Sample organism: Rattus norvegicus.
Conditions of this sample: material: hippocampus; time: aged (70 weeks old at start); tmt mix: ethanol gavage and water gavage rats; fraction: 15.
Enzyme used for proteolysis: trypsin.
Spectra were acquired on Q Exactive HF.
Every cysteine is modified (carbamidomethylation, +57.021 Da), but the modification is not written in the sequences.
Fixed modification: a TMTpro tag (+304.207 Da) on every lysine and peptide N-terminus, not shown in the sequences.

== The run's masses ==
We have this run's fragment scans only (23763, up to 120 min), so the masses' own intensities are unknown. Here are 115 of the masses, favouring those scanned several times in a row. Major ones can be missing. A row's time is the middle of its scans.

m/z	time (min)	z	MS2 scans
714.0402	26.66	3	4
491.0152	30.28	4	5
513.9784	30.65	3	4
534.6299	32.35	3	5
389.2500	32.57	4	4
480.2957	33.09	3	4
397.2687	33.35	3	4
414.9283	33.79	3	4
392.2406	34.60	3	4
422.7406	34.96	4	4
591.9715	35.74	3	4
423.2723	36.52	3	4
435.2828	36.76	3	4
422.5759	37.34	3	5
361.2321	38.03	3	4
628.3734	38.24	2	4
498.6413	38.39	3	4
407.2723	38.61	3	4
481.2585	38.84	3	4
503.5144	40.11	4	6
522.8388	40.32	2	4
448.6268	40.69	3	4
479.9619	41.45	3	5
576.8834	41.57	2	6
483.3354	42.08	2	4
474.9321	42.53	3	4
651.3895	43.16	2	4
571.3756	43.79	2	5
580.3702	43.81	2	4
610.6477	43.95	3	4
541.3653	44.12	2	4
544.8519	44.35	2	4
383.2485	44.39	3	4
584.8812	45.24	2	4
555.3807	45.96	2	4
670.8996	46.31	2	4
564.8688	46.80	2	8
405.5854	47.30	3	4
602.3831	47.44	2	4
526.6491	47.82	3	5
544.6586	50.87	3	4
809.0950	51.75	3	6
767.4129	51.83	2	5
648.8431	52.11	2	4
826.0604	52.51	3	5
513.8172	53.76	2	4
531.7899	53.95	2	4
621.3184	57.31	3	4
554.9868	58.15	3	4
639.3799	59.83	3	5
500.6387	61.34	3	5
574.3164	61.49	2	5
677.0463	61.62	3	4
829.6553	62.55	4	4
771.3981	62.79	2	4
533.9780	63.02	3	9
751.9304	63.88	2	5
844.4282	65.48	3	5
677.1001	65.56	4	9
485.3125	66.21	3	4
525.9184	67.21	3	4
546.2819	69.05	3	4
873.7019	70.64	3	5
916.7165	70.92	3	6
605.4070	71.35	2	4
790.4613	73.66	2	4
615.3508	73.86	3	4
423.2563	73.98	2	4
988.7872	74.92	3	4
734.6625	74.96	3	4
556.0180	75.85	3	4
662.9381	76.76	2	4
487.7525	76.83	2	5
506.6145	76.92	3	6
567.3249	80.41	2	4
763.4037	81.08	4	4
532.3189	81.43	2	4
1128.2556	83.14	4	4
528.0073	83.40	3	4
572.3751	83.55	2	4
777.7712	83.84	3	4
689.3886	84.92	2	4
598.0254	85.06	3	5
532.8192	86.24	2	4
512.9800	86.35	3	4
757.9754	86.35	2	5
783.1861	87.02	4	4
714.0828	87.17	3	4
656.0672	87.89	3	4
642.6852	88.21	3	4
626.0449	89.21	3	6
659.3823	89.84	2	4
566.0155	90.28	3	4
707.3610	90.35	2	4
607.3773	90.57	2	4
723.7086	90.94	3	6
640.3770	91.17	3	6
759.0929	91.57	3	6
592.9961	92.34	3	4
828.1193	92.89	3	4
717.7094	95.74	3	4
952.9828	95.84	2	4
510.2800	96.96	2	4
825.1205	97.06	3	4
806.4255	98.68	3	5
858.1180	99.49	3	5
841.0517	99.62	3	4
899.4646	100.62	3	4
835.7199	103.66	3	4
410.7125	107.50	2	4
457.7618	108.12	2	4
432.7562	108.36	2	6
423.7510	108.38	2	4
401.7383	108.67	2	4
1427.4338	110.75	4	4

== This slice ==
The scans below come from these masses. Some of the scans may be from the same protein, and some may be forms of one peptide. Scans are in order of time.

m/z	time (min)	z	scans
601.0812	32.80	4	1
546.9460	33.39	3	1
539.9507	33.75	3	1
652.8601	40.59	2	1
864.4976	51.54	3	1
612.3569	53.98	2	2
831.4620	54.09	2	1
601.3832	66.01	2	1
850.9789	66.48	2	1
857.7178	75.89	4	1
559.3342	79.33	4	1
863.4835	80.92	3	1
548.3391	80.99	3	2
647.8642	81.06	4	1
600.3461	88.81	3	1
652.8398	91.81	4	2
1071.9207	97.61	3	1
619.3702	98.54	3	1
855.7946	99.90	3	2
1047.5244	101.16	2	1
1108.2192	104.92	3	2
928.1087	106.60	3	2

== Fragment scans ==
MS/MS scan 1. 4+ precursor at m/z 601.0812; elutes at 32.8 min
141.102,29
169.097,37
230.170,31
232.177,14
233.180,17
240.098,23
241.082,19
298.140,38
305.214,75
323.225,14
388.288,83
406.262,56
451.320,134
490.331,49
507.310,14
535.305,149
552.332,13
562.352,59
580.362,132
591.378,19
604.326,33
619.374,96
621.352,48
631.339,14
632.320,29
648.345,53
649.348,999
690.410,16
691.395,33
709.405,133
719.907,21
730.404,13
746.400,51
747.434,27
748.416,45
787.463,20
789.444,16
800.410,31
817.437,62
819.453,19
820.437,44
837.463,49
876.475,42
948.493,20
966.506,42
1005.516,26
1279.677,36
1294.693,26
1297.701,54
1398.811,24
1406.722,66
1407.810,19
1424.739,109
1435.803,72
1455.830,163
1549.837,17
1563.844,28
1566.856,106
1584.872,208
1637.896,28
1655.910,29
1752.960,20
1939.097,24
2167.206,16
Assigned peaks:
y1 +K 451.32
y2 +E 580.36
y3 +E 709.41
y4 +Q 837.46
y5 +E 966.51
y6 +K 1398.81
y7 +G 1455.83
y8 +E 1584.87
y9 +A 1655.91
y10 +P 1752.96
b1 +T 406.26
b2 +E 535.31
b3 +N 649.35
b4 +P 746.40
b5 +A 817.44
b8 +EGK 1435.80
y2-H2O 562.35
y3-H2O 691.40
y4-H2O 819.45
y4-NH3 820.44
y5-H2O 948.49
y7-NH3^2 719.91
y8-H2O 1566.86
y9-H2O 1637.90
b3-H2O 631.34
b3-NH3 632.32
b5-NH3 800.41
a2 507.31
a3 621.35
a5 789.44
a8 1407.81
internal-PA-CO 141.10
internal-PA 169.10
internal-PAE 298.14
internal-GK 490.33
internal-EGK 619.37
internal-KEQ 690.41
internal-GKEQ 747.43
internal-EGKE 748.42
internal-PAEGK 787.46
intact tag 305.21
Rank 1: TENPAEGKEQEEK, 99%

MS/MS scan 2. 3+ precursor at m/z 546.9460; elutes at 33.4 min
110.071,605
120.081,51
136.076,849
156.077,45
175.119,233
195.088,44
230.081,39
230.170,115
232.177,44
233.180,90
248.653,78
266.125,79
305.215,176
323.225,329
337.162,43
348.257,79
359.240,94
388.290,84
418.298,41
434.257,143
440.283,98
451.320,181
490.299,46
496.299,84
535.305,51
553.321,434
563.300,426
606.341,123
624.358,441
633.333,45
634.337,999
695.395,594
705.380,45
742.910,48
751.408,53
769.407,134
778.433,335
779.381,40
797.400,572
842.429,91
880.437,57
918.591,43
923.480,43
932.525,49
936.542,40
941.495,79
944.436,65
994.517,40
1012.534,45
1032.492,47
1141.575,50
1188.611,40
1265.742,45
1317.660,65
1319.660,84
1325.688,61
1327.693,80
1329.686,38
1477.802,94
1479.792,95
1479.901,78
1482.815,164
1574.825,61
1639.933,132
Assigned peaks:
y1 +R 175.12
y3 +AL 359.24
y4 +H 496.30
y4^2 248.65
y5 +G 553.32
y6 +A 624.36
y7 +A 695.40
y8 +M(ox) 842.43
b1 +E 434.26
b2 +E 563.30
b3 +A 634.34
b4 +Y 797.40
b5 +M(ox) 944.44
y8-CH4SO 778.43
y9-CH4SO 941.50
y10-CH4SO 1012.53
y11-CH4SO 1141.58
b5-CH4SO 880.44
a2 535.31
a3 606.34
a4 769.41
internal-GH 195.09
internal-AGH 266.13
internal-AAGH 337.16
immonium H 110.07
immonium Y 136.08
intact tag 305.22
Rank 1: EEAYM(ox)AAGHALR, 99%

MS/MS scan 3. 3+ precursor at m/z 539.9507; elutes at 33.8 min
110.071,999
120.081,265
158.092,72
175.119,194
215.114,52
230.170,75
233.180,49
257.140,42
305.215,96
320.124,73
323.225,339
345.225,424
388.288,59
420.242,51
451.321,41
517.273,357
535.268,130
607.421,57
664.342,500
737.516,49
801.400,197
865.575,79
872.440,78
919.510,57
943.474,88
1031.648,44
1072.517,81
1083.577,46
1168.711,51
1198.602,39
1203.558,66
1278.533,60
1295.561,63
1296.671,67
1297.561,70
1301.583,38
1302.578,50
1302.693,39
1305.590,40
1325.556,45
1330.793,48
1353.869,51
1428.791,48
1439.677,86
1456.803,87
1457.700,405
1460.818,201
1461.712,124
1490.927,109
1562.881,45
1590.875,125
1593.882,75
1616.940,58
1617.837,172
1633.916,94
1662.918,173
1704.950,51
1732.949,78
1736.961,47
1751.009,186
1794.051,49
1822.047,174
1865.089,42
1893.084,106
Assigned peaks:
y1 +R 175.12
y2 +K 607.42
y5 +W(diox)EE 1083.58
y6 +D 1198.60
b1 +D 420.24
b2 +D 535.27
y1-NH3 158.09
p 1617.84
intact tag 305.22
Rank 1: DDW(diox)EEKR, 40%

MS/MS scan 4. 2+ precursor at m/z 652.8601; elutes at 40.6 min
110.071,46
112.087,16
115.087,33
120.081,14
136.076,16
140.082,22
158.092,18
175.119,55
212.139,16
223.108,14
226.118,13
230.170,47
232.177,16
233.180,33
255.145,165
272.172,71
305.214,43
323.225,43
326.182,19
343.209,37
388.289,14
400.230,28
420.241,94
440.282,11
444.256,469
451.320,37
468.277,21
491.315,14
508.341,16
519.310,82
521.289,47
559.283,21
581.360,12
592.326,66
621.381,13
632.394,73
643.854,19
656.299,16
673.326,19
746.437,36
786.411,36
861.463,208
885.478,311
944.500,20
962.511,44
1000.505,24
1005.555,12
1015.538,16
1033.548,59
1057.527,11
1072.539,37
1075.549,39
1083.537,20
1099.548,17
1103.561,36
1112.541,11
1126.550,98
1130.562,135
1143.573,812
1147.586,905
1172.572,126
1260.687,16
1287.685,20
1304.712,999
Assigned peaks:
y1 +R 175.12
y2 +P 272.17
y3 +A 343.21
y4 +T 444.26
y5 +D 559.28
y6 +N 673.33
y7 +L 786.41
y8 +V 885.48
b1 +D 420.24
b2 +V 519.31
b3 +L 632.39
b4 +N 746.44
b5 +D 861.46
b6 +T 962.51
b7 +A 1033.55
y1-NH3 158.09
y2-NH3 255.15
y3-NH3 326.18
y6-NH3 656.30
b6-H2O 944.50
b7-H2O 1015.54
a2 491.32
a7 1005.56
p-H2O^2 643.85
p 1304.71
immonium R-NH3 112.09
intact tag 305.21
Rank 1: DVLNDTAPR, 99%

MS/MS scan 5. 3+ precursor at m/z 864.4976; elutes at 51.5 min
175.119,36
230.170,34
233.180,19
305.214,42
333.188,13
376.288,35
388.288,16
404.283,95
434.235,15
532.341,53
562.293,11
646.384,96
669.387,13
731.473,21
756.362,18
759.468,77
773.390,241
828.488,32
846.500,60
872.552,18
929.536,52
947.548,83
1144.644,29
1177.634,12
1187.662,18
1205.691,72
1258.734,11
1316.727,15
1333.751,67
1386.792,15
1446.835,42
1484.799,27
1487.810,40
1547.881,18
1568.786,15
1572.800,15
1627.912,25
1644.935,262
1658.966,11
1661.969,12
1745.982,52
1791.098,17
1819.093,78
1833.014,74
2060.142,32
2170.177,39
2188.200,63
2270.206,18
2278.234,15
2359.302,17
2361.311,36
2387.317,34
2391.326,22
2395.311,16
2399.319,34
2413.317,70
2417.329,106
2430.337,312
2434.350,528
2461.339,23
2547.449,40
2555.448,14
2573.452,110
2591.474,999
Assigned peaks:
y1 +R 175.12
y3 +SA 333.19
y4 +T 434.24
y5 +Q 562.29
y7 +PN 773.39
y8 +K 1205.69
y9 +Q 1333.75
y10 +L 1446.84
y11 +T 1547.88
y12 +P 1644.94
y13 +T 1745.98
y14 +S 1833.01
y16 +NL 2060.14
y17 +Q 2188.20
b1 +V 404.28
b2 +Q 532.34
b3 +N 646.38
b4 +L 759.47
b5 +S 846.50
b6 +T 947.55
b9 +PTL 1258.73
b10 +Q 1386.79
b11 +K 1819.09
y7-NH3 756.36
y9-NH3 1316.73
y12-NH3 1627.91
y17-H2O 2170.18
b5-H2O 828.49
b6-H2O 929.54
a1 376.29
a4 731.47
a11 1791.10
p 2591.47
internal-PTLQK 872.55
intact tag 305.21
Rank 1: VQNLSTPTLQKPNQTSAR, 99%

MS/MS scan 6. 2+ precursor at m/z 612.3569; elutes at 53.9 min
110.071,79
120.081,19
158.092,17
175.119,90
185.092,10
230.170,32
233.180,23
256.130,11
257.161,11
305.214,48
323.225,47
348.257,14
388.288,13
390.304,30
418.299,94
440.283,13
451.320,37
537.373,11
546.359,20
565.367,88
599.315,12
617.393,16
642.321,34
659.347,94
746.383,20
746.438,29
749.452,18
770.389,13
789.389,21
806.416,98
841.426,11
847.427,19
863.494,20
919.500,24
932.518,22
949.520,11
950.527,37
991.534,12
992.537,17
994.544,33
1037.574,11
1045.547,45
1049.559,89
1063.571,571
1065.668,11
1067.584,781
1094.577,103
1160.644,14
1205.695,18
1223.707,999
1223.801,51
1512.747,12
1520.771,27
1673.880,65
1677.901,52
Assigned peaks:
y1 +R 175.12
y7 659.35
y8 +F 806.42
b1 +L 418.30
b2 +F 565.37
b4 +PS 749.45
b6 +GG 863.49
b7 +S 950.53
y1-NH3 158.09
y2-NH3 257.16
y7-NH3 642.32
y8-NH3 789.39
b7-H2O 932.52
a1 390.30
a2 537.37
p 1223.71
immonium F 120.08
intact tag 305.21
Rank 1: LFPSGGSVR, 99%

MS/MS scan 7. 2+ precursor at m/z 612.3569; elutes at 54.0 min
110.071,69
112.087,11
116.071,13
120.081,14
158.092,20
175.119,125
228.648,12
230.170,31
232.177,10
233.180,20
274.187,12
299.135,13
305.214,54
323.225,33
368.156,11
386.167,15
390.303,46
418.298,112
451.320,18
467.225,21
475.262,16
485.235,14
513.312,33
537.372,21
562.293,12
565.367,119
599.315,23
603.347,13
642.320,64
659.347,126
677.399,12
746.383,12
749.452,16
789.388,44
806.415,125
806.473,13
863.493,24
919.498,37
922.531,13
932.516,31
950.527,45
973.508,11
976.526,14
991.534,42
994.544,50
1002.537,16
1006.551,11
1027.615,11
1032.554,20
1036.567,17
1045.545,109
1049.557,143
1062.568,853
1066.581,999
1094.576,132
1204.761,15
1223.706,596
The same precursor as scan 6 and at about the same time. Shared peaks include that scan's b1, b2, b4, b6, b7, y1, y7 and y8.
Assigned peaks:
y1 +R 175.12
y2 +V 274.19
y5 +GGS 475.26
y6 +S 562.29
y7 +P 659.35
y8 +F 806.42
b1 +L 418.30
b2 +F 565.37
b4 +PS 749.45
b5 +G 806.47
b6 +G 863.49
b7 +S 950.53
y1-NH3 158.09
y7-NH3 642.32
y8-NH3 789.39
b7-H2O 932.52
a1 390.30
a2 537.37
a7 922.53
p-H2O^2 603.35
p 1223.71
internal-PSGG 299.14
internal-PSGGS 386.17
internal-PSGGSV 485.24
immonium R-NH3 112.09
immonium F 120.08
intact tag 305.21
Rank 1: LFPSGGSVR, 99%

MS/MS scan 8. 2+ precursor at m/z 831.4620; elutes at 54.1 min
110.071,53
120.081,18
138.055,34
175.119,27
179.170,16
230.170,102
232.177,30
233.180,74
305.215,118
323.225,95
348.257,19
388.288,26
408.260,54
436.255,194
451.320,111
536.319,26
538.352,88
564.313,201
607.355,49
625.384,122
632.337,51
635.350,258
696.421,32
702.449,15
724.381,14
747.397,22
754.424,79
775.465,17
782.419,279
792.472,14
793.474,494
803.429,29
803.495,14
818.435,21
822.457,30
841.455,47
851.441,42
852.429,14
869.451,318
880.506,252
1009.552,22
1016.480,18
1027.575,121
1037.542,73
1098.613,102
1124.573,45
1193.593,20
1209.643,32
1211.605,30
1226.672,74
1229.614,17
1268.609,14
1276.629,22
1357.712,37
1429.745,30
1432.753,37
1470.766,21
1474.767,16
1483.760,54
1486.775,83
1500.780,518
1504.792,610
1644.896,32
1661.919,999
Assigned peaks:
y1 +K 451.32
y2 +S 538.35
y3 +S 625.38
y4 +A 696.42
y5 +P 793.47
y6 +S 880.51
y7 +F 1027.58
y8 +A 1098.61
y9 +Q 1226.67
b1 +M 436.26
b2 +Q 564.31
b3 +A 635.35
b4 +F 782.42
b5 +S 869.45
b7 +PA 1037.54
b8 +S 1124.57
b9 +S 1211.61
y5-H2O 775.47
y9-NH3 1209.64
b5-H2O 851.44
b5-NH3 852.43
b9-H2O 1193.59
a1 408.26
a2 536.32
a3 607.36
a4 754.42
a5 841.46
a7 1009.55
p-H2O^2 822.46
p 1661.92
immonium F 120.08
intact tag 305.22
Rank 1: MQAFSPASSK, 99%

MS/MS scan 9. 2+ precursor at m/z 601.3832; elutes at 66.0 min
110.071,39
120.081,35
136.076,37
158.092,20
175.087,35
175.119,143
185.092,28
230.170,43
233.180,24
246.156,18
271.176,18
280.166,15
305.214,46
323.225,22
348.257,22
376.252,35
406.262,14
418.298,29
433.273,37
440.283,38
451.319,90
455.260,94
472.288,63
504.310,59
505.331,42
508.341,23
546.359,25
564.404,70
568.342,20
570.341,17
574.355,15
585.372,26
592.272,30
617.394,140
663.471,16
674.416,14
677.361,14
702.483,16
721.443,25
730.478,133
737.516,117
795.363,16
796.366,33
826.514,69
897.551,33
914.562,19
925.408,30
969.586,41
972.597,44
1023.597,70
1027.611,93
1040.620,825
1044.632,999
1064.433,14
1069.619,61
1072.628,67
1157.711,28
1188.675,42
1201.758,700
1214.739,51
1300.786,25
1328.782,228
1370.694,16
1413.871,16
Assigned peaks:
y1 +R 175.12
y4 +PSI 472.29
y5 +L 585.37
y8 +GAL 826.51
b1 +A 376.25
b2 +G 433.27
b3 +A 504.31
b4 +L 617.39
b5 +L 730.48
b7 +PS 914.56
y1-NH3 158.09
y2-NH3 271.18
y4-NH3 455.26
y5-NH3 568.34
a1 348.26
a5 702.48
p 1201.76
intact tag 305.21
Rank 1: AGALLPSIR, 99%

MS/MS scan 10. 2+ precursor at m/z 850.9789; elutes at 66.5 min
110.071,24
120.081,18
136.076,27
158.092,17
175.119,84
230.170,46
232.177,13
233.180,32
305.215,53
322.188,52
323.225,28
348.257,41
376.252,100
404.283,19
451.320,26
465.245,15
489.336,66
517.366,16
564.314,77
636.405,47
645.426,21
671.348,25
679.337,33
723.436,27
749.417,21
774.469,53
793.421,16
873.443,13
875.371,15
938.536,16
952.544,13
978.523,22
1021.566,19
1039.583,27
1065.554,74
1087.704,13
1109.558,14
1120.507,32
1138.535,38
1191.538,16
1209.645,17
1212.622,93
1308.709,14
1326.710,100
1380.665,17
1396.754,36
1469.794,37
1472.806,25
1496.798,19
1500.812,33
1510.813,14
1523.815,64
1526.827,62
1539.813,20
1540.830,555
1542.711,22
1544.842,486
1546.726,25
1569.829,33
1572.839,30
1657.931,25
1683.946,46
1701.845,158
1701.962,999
Assigned peaks:
y1 +R 175.12
y7 749.42
y9 +QT 978.52
y10 +S 1065.55
y11 +F 1212.62
b1 +A 376.25
b2 +L 489.34
b3 +F 636.41
b4 +S 723.44
b6 +QT 952.54
b7 +S 1039.58
b12 1526.83
y1-NH3 158.09
b7-H2O 1021.57
b9-H2O 1209.65
b10-H2O 1308.71
a1 348.26
immonium F 120.08
intact tag 305.22
Rank 1: ALFSQTSSTVSLR, 99%
Looks chimeric with: CQSLTEDLEFR/2 at m/z 851.43, with y2 322.19, y4 564.31, y5 679.34, b4 793.42, b7 1138.54, b9 1380.67

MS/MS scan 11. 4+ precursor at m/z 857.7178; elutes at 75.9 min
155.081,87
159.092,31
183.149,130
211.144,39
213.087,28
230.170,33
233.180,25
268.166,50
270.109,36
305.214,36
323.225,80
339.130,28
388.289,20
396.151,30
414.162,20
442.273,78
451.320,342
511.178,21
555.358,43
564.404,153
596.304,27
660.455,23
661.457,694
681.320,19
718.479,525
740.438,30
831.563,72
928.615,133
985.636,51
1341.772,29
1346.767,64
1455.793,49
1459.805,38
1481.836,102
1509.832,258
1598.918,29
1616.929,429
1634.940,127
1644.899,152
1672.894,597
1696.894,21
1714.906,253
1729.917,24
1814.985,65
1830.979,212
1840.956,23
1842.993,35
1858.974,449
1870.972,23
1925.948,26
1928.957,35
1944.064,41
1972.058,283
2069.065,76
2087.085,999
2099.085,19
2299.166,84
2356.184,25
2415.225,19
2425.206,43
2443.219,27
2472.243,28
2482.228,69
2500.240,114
Assigned peaks: -
Rank 1: unknown

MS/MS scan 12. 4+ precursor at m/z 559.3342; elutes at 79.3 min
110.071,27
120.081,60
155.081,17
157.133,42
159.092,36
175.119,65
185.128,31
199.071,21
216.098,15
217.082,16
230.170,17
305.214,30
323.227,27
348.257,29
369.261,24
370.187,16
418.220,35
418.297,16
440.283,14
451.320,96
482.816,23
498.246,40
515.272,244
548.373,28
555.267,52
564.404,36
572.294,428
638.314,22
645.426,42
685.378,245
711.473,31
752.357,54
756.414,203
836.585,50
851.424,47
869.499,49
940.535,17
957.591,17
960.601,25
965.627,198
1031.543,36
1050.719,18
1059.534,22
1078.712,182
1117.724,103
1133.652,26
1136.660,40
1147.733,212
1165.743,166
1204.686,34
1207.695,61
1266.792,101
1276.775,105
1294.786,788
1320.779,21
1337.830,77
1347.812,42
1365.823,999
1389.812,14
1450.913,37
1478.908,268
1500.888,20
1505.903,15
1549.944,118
Assigned peaks:
y1 +R 175.12
y3 +GW 418.22
y4 +P 515.27
y5 +G 572.29
y6 +L 685.38
y7 +A 756.41
y8 +L 869.50
y9 +A 940.54
b1^2 +K 369.26
b2 +V 836.59
b3 +E 965.63
b4 +L 1078.71
b5 +S 1165.74
b6 +E 1294.79
b7 +A 1365.82
b8 +L 1478.91
b9 +A 1549.94
y4-NH3 498.25
y5-NH3 555.27
b5-H2O 1147.73
b6-H2O 1276.78
b7-H2O 1347.81
a4 1050.72
a6 1266.79
a7 1337.83
a8 1450.91
internal-GP 155.08
internal-AL-CO 157.13
internal-AL 185.13
internal-SE-H2O 199.07
internal-SE 217.08
immonium W 159.09
intact tag 305.21
Rank 1: KVELSEALALGPGWR, 99%

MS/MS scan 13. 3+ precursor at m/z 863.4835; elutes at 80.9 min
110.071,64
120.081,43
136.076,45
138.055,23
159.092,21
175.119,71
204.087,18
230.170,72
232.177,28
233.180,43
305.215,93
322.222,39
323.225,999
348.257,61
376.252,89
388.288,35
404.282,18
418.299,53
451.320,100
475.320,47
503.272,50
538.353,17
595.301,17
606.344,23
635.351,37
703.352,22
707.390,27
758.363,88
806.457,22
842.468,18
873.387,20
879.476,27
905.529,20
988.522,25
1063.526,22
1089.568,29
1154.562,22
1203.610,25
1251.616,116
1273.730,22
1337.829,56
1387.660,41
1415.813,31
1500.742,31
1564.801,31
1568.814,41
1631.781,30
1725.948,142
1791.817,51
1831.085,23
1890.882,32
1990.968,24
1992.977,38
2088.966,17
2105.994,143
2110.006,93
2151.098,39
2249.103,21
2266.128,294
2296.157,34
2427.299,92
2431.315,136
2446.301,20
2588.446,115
Assigned peaks:
y1 +R 175.12
y5 758.36
y6 +D 873.39
y9 +PAI 1154.56
y10 +P 1251.62
y11^2 +K 842.47
b1 +L 418.30
b6 905.53
b7 +K 1337.83
b12 1831.09
p 2588.45
immonium Y 136.08
immonium W 159.09
intact tag 305.22
Rank 1: LASLSEKPPAIDWAYYR, 90%

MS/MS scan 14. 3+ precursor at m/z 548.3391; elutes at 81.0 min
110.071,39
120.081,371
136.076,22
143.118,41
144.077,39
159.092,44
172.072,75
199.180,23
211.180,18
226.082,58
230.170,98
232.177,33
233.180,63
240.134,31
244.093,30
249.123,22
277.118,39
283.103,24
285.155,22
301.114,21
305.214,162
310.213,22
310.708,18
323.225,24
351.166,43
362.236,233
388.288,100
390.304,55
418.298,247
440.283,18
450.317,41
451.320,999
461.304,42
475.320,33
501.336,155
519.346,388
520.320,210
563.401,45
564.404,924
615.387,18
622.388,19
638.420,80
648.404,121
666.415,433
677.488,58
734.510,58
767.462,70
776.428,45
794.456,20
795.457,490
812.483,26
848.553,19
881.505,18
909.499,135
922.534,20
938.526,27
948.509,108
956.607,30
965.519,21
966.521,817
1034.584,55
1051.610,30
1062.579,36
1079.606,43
Assigned peaks:
y1 +K 451.32
y2 +L 564.40
y3 +L 677.49
y4 +G 734.51
y5 +N 848.55
b1 +L 418.30
b2 +T 519.35
b3 +F 666.42
b4 +E 795.46
b5 +N 909.50
b6 +G 966.52
b7 +L 1079.61
b2-H2O 501.34
b3-H2O 648.40
b6-H2O 948.51
b7-NH3 1062.58
a1 390.30
a3 638.42
a4 767.46
a5 881.51
a6 938.53
a7 1051.61
internal-NG-CO 144.08
internal-NG 172.07
internal-EN-H2O 226.08
internal-EN 244.09
internal-TF 249.12
internal-FE 277.12
internal-ENG-H2O 283.10
internal-NGL 285.16
internal-ENG 301.11
immonium F 120.08
intact tag 305.21
Rank 1: LTFENGLLK, 99%

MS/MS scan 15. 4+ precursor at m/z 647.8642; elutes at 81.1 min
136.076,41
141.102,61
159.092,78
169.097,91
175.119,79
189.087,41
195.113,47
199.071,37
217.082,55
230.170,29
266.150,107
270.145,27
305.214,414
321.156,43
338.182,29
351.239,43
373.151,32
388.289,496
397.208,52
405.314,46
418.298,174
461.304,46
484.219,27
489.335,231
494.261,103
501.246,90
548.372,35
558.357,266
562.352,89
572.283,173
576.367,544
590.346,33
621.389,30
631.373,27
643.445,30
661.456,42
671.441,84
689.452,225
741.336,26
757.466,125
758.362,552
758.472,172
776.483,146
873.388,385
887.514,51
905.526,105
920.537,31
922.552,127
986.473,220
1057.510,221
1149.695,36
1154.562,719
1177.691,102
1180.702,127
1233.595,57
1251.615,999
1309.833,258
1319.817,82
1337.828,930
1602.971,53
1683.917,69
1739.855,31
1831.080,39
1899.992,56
Same neutral mass as scan 13, at another charge and at about the same time. Shared peaks include that scan's b6, b7, b12, y1, y5, y6, y9 and y10.
Assigned peaks:
y1 +R 175.12
y2 +Y 338.18
y3 +Y 501.25
y4 +A 572.28
y5 +W 758.36
y6 +D 873.39
y7 +I 986.47
y8 +A 1057.51
y9 +P 1154.56
y10 +P 1251.62
y11 +K 1683.92
y13 +SE 1899.99
b1 +L 418.30
b2 +A 489.34
b3 +S 576.37
b4 +L 689.45
b5 +S 776.48
b6 +E 905.53
b7 +K 1337.83
b10 +PPA 1602.97
b12 +ID 1831.08
y2-NH3 321.16
y3-NH3 484.22
y5-NH3 741.34
y10-H2O 1233.60
b3-H2O 558.36
b4-H2O 671.44
b5-H2O 758.47
b6-H2O 887.51
b7-H2O 1319.82
b9-H2O^2 757.47
a3 548.37
a4 661.46
a7 1309.83
internal-PA-CO 141.10
internal-PA 169.10
internal-SE-CO 189.09
internal-PP 195.11
internal-SE-H2O 199.07
internal-SE 217.08
internal-PPA 266.15
internal-DWA 373.15
internal-PAID 397.21
internal-PPAID 494.26
internal-EK 562.35
immonium Y 136.08
immonium W 159.09
intact tag 305.21
Rank 1: LASLSEKPPAIDWAYYR, 99%

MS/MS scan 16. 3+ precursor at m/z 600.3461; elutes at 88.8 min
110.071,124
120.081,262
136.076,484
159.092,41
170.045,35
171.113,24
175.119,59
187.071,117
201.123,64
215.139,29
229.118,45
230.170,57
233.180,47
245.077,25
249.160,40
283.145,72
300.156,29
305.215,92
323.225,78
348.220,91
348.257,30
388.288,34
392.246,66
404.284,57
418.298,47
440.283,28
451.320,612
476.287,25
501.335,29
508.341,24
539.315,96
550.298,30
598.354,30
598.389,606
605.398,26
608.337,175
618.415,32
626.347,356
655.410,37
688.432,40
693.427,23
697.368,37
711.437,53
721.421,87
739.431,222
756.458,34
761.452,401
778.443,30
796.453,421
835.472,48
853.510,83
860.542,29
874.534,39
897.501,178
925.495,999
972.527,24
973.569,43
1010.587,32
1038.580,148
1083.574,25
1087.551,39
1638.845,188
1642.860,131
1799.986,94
Assigned peaks:
y1 +K 451.32
y2 +F 598.39
y3 +Y 761.45
y4 +I 874.53
b1 +S 392.25
b2 +F 539.32
b3 +S 626.35
b4 +L 739.43
b5 +G 796.45
b6 +E 925.50
b7 +I 1038.58
b3-H2O 608.34
b4-H2O 721.42
b5-H2O 778.44
a3 598.35
a4 711.44
a6 897.50
a7 1010.59
internal-LG 171.11
internal-GE 187.07
internal-SL 201.12
internal-LGE 300.16
immonium F 120.08
immonium Y 136.08
intact tag 305.22
Rank 1: SFSLGEIYFK, 99%

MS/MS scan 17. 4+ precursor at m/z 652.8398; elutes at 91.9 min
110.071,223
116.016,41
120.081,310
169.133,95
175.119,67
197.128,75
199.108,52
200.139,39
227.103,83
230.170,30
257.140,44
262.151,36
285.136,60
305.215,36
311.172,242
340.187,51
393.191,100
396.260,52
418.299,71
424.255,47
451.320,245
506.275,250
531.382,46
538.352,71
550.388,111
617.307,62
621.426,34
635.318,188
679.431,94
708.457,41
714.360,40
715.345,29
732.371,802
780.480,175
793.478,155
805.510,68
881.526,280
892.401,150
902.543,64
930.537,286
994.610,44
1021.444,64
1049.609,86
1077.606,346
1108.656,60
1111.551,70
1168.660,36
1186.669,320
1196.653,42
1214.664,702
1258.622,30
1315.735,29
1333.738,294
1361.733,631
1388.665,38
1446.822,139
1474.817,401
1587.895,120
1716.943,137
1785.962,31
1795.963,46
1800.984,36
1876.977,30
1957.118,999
Assigned peaks:
y1 +R 175.12
y2 +S 262.15
y3 +M 393.19
y4 +L 506.28
y5 +E 635.32
y6 +P 732.37
y7 +C 892.40
y8 +E 1021.44
b1 +I 418.30
b2 +I 531.38
b4 +FD 793.48
b5 +H 930.54
b6 +F 1077.61
b7 +H 1214.66
b8 +F 1361.73
b9 +L 1474.82
b10 +L 1587.90
b11 +E 1716.94
b12 +C 1876.98
y5-H2O 617.31
y6-H2O 714.36
y6-NH3 715.35
b7-H2O 1196.65
a5 902.54
a6 1049.61
a7 1186.67
a8 1333.74
a9 1446.82
internal-PE-CO 199.11
internal-PE 227.10
internal-HF-CO 257.14
internal-HF 285.14
internal-PEL 340.19
immonium H 110.07
immonium F 120.08
intact tag 305.22
Rank 1: IIFDHFHFLLECPELMSR, 99%

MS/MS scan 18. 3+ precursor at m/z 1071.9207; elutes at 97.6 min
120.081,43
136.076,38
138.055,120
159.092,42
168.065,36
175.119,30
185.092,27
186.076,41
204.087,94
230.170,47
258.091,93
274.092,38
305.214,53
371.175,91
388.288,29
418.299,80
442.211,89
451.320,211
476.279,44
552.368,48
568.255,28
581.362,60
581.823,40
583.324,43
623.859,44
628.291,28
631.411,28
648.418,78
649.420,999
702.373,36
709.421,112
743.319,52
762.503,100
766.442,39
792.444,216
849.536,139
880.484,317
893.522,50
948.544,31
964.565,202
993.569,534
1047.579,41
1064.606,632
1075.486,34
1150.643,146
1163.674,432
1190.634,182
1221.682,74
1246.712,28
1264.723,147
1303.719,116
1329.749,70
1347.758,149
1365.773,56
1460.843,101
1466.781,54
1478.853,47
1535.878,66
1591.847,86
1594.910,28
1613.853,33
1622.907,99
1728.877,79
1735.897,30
Assigned peaks:
y1 +K 451.32
y2 +T 552.37
y3 +P 649.42
y4 +L 762.50
y5 +S 849.54
y6 +D 964.57
y7 +W 1150.64
y8 +A 1221.68
y11 +PCL 1591.85
y13 +GS 1735.90
b1 +L 418.30
b2 +Y 581.36
b3 +Q 709.42
b4 +G 766.44
b5 +N 880.48
b6 +L 993.57
b7 +A 1064.61
b8 +V 1163.67
b9 +T 1264.72
b10 +T 1365.77
b11 +L 1478.85
b12 +G 1535.88
b13 +S 1622.91
y3-H2O 631.41
b7-NH3 1047.58
b9-H2O 1246.71
b10-H2O 1347.76
b11-H2O 1460.84
a13 1594.91
internal-SP 185.09
internal-PC 258.09
internal-PCL 371.18
internal-PCLA 442.21
internal-PCLAW 628.29
internal-PCLAWD 743.32
immonium Y 136.08
immonium W 159.09
intact tag 305.21
Rank 1: LYQGNLAVTTLGSPCLAWDSLPTK, 99%

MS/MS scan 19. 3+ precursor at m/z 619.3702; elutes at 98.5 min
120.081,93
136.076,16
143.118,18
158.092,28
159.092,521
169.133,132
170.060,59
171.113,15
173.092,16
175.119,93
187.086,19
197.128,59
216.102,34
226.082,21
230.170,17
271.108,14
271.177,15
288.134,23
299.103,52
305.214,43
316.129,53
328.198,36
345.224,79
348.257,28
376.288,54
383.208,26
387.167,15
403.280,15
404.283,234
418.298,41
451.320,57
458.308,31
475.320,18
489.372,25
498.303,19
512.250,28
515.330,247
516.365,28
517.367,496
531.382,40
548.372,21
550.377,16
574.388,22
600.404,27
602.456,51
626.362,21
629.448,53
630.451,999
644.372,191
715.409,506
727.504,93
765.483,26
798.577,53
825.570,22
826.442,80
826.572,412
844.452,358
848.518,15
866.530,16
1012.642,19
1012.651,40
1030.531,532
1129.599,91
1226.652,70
Assigned peaks:
y1 +R 175.12
y3 +GL 345.22
y4 +L 458.31
y5 +G 515.33
y6 +E 644.37
y7 +A 715.41
y8 +E 844.45
y9 +W 1030.53
y10 +V 1129.60
y11 +P 1226.65
b1 +V 404.28
b2 +L 517.37
b3 +L 630.45
b4 +P 727.50
b5 +V 826.57
b6 +W 1012.65
y1-NH3 158.09
y2-NH3 271.18
y3-NH3 328.20
y5-NH3 498.30
y6-H2O 626.36
y8-H2O 826.44
a1 376.29
a2 489.37
a3 602.46
a5 798.58
internal-GL-CO 143.12
internal-PV-CO 169.13
internal-GL 171.11
internal-PV 197.13
internal-WE-CO 288.13
internal-WE 316.13
internal-PVW 383.21
internal-WEA 387.17
internal-PVWE 512.25
immonium W 159.09
intact tag 305.21
Rank 1: VLLPVWEAEGLGLR, 99%

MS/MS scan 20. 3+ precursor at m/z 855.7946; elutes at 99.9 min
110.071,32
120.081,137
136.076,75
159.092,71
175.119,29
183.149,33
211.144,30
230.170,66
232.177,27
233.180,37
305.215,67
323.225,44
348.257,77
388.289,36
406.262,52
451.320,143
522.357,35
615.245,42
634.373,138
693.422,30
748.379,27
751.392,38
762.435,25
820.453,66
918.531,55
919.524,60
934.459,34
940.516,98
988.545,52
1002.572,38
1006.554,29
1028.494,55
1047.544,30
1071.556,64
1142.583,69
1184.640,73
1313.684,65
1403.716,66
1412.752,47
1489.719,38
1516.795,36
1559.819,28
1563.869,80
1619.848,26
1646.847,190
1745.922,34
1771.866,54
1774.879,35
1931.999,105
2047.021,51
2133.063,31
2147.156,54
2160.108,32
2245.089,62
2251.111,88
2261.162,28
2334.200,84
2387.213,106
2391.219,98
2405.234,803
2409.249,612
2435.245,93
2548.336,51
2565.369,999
Assigned peaks:
y1 +K 451.32
y3 +NQ 693.42
y5 +PQ 918.53
y8 +E(na)IM 1313.68
y9 +V 1412.75
y10 +F 1559.82
y11 +S 1646.85
y12 +V 1745.92
y13 +W 1932.00
y14 +D 2047.02
y15 +I 2160.11
b1 +T 406.26
b3 +ID 634.37
b4 +W 820.45
b5 +V 919.52
b6 +S 1006.55
b9 +FVE(na) 1403.72
b10 +I 1516.80
y15-H2O^2 1071.56
b6-H2O 988.55
p 2565.37
immonium F 120.08
immonium W 159.09
intact tag 305.22
Rank 1: TIDWVSFVEIMPQNQK, carrying a sodium ion in place of a proton (+21.982 Da) at an undetermined site, 90%

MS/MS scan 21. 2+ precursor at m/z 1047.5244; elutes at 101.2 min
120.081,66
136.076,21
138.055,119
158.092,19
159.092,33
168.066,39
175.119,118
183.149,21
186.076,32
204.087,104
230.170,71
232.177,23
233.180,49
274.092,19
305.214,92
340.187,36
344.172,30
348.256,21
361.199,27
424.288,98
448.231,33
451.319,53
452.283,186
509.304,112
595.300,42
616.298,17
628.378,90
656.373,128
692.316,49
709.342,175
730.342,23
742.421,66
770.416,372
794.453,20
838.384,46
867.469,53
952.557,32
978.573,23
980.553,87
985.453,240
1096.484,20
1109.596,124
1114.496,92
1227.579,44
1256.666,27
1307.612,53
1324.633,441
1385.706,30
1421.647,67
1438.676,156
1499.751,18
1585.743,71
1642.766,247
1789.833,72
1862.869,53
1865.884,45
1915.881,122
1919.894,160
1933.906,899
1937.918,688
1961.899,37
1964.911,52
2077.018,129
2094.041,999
Assigned peaks:
y1 +R 175.12
y2 +W 361.20
y3 +S 448.23
y4 +F 595.30
y5 +N 709.34
y6 +E 838.38
y7 +F 985.45
y8 +E 1114.50
y9 +L 1227.58
y10 +P 1324.63
y11 +N 1438.68
y12 +F 1585.74
y13 +G 1642.77
b1 +F 452.28
b2 +G 509.30
b3 +F 656.37
b4 +N 770.42
b5 +P 867.47
b6 +L 980.55
b7 +E 1109.60
b8 +F 1256.67
b9 +E 1385.71
b10 +N 1499.75
y1-NH3 158.09
y2-NH3 344.17
y5-NH3 692.32
y8-H2O 1096.48
y10-NH3 1307.61
y11-NH3 1421.65
a1 424.29
a3 628.38
a4 742.42
a6 952.56
p 2094.04
internal-PLE 340.19
internal-PLEFE 616.30
internal-PLEFEN 730.34
immonium F 120.08
immonium W 159.09
intact tag 305.21
Rank 1: FGFNPLEFENFSWR, 99%

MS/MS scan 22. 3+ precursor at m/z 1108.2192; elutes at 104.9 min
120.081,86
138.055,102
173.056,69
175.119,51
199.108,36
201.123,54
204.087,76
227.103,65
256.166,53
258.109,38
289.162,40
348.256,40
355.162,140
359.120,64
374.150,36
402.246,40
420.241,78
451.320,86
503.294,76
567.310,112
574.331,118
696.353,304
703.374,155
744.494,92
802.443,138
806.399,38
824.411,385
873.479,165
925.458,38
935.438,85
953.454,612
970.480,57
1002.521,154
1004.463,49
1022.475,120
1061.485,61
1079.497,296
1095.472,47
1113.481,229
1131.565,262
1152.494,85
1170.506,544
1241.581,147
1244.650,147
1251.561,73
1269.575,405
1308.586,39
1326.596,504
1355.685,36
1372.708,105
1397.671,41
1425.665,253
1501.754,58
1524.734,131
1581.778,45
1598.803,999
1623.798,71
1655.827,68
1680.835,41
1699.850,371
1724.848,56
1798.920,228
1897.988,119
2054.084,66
Assigned peaks:
y1 +R 175.12
y2 +N 289.16
y3 +I 402.25
y4 +T 503.29
y5 +A 574.33
y6 +E 703.37
y7 +V 802.44
y8 +A 873.48
y9 +E 1002.52
y10 +E 1131.57
y11 +I 1244.65
y12 +Q 1372.71
y13 +E 1501.75
y14 +P 1598.80
y15 +T 1699.85
y16 +V 1798.92
y17 +V 1897.99
y19 +GV 2054.08
b1 +D 420.24
b2 +F 567.31
b3 +E 696.35
b4 +Q 824.41
b5 +E 953.45
b6 +C 1113.48
b7 +G 1170.51
b8 +V 1269.58
b9 +G 1326.60
b10 +V 1425.67
b11 +V 1524.73
b12 +V 1623.80
b13 +T 1724.85
y12-NH3 1355.69
y14-NH3 1581.78
b4-H2O 806.40
b5-H2O 935.44
b6-H2O 1095.47
b7-H2O 1152.49
b8-H2O 1251.56
b9-H2O 1308.59
a5 925.46
a8 1241.58
a10 1397.67
internal-TP 199.11
internal-VT 201.12
internal-PE 227.10
internal-VGV 256.17
internal-EQ 258.11
internal-PEQ 355.16
internal-CGVG 374.15
immonium F 120.08
Rank 1: DFEQECGVGVVVTPEQIEEAVEATINR, 99%

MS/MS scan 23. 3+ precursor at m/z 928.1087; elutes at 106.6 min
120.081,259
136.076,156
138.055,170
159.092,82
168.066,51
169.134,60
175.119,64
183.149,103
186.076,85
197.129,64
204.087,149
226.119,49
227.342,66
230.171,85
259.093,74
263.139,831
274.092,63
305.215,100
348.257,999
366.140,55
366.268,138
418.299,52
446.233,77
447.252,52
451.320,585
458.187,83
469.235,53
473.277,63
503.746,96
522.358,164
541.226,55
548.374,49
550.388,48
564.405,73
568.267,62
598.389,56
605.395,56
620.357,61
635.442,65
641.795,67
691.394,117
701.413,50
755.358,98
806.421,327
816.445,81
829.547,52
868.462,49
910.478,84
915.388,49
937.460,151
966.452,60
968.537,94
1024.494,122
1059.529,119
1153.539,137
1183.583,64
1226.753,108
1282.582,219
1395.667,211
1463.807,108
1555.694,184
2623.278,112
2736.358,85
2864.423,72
Assigned peaks:
y2 +PF 263.14
y4 +PL 473.28
b3 +DSL 620.36
b4 +A 691.39
b5 +D 806.42
b6 +M 937.46
b7 +S 1024.49
b8 +E 1153.54
b9 +E 1282.58
b10 +L 1395.67
b11 +C 1555.69
internal-PSSAD 458.19
immonium F 120.08
intact tag 305.22
Rank 1: DSLADMSEELCPSSADTPVPLPF, 99%

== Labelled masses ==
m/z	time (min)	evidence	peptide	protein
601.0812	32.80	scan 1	TENPAEGKEQEEK	Matr3
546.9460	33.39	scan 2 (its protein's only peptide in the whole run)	EEAYM(ox)AAGHALR	Elfn2 (rests on one peptide)
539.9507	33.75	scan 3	DDW(diox)EEKR (only a guess)	Matr3, if the peptide is right
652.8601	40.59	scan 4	DVLNDTAPR	Qars1
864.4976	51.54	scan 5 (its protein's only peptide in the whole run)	VQNLSTPTLQKPNQTSAR	Aqp4 (rests on one peptide)
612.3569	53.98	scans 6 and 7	LFPSGGSVR	Lama5
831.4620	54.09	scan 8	MQAFSPASSK	Lama5
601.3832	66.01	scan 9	AGALLPSIR	Lama5
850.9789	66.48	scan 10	ALFSQTSSTVSLR	Lama5
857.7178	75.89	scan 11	not assigned	-
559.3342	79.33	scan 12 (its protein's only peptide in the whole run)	KVELSEALALGPGWR	Nudt16 (rests on one peptide)
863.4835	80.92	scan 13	LASLSEKPPAIDWAYYR	Atp5pd
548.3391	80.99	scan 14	LTFENGLLK	Igf2r
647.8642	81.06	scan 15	LASLSEKPPAIDWAYYR	Atp5pd
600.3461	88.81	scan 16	SFSLGEIYFK	Igf2r
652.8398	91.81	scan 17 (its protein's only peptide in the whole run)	IIFDHFHFLLECPELMSR	Hace1 (rests on one peptide)
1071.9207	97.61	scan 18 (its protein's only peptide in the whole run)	LYQGNLAVTTLGSPCLAWDSLPTK	F2 (rests on one peptide)
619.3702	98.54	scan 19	VLLPVWEAEGLGLR	Hectd3
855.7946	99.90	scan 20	TIDWVSFVEIMPQNQK + a sodium ion in place of a proton (+21.982 Da) (site open)	Atp5pd
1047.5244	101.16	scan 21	FGFNPLEFENFSWR	Lama5
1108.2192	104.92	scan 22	DFEQECGVGVVVTPEQIEEAVEATINR	Qars1
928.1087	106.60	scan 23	DSLADMSEELCPSSADTPVPLPF	Hectd3

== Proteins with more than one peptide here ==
- Scans 4 and 22: 2 peptides of Glutamine--tRNA ligase (Qars1, Q66H61). These scans cover residues 106-132 and 559-567 of its 775 residues.
- Scans 6, 7, 8, 9, 10 and 21: 5 peptides of Laminin subunit alpha-5 (Lama5, F1MAN8). These scans cover residues 895-908, 1797-1809, 2182-2190, 2470-2479 and 3080-3088 of its 3713 residues.
- Scans 13, 15 and 20: 2 peptides of ATP synthase peripheral stalk subunit d, mitochondrial (Atp5pd, P31399). These scans cover residues 10-25 and 42-58 of its 161 residues.
- Scans 14 and 16: 2 peptides of Cation-independent mannose-6-phosphate receptor (Igf2r, G3V824). These scans cover residues 1293-1301 and 2138-2147 of its 2481 residues.
- Scans 19 and 23: 2 peptides of E3 ubiquitin-protein ligase HECTD3 (Hectd3, F1LVZ9). These scans cover residues 61-74 and 546-568 of its 861 residues.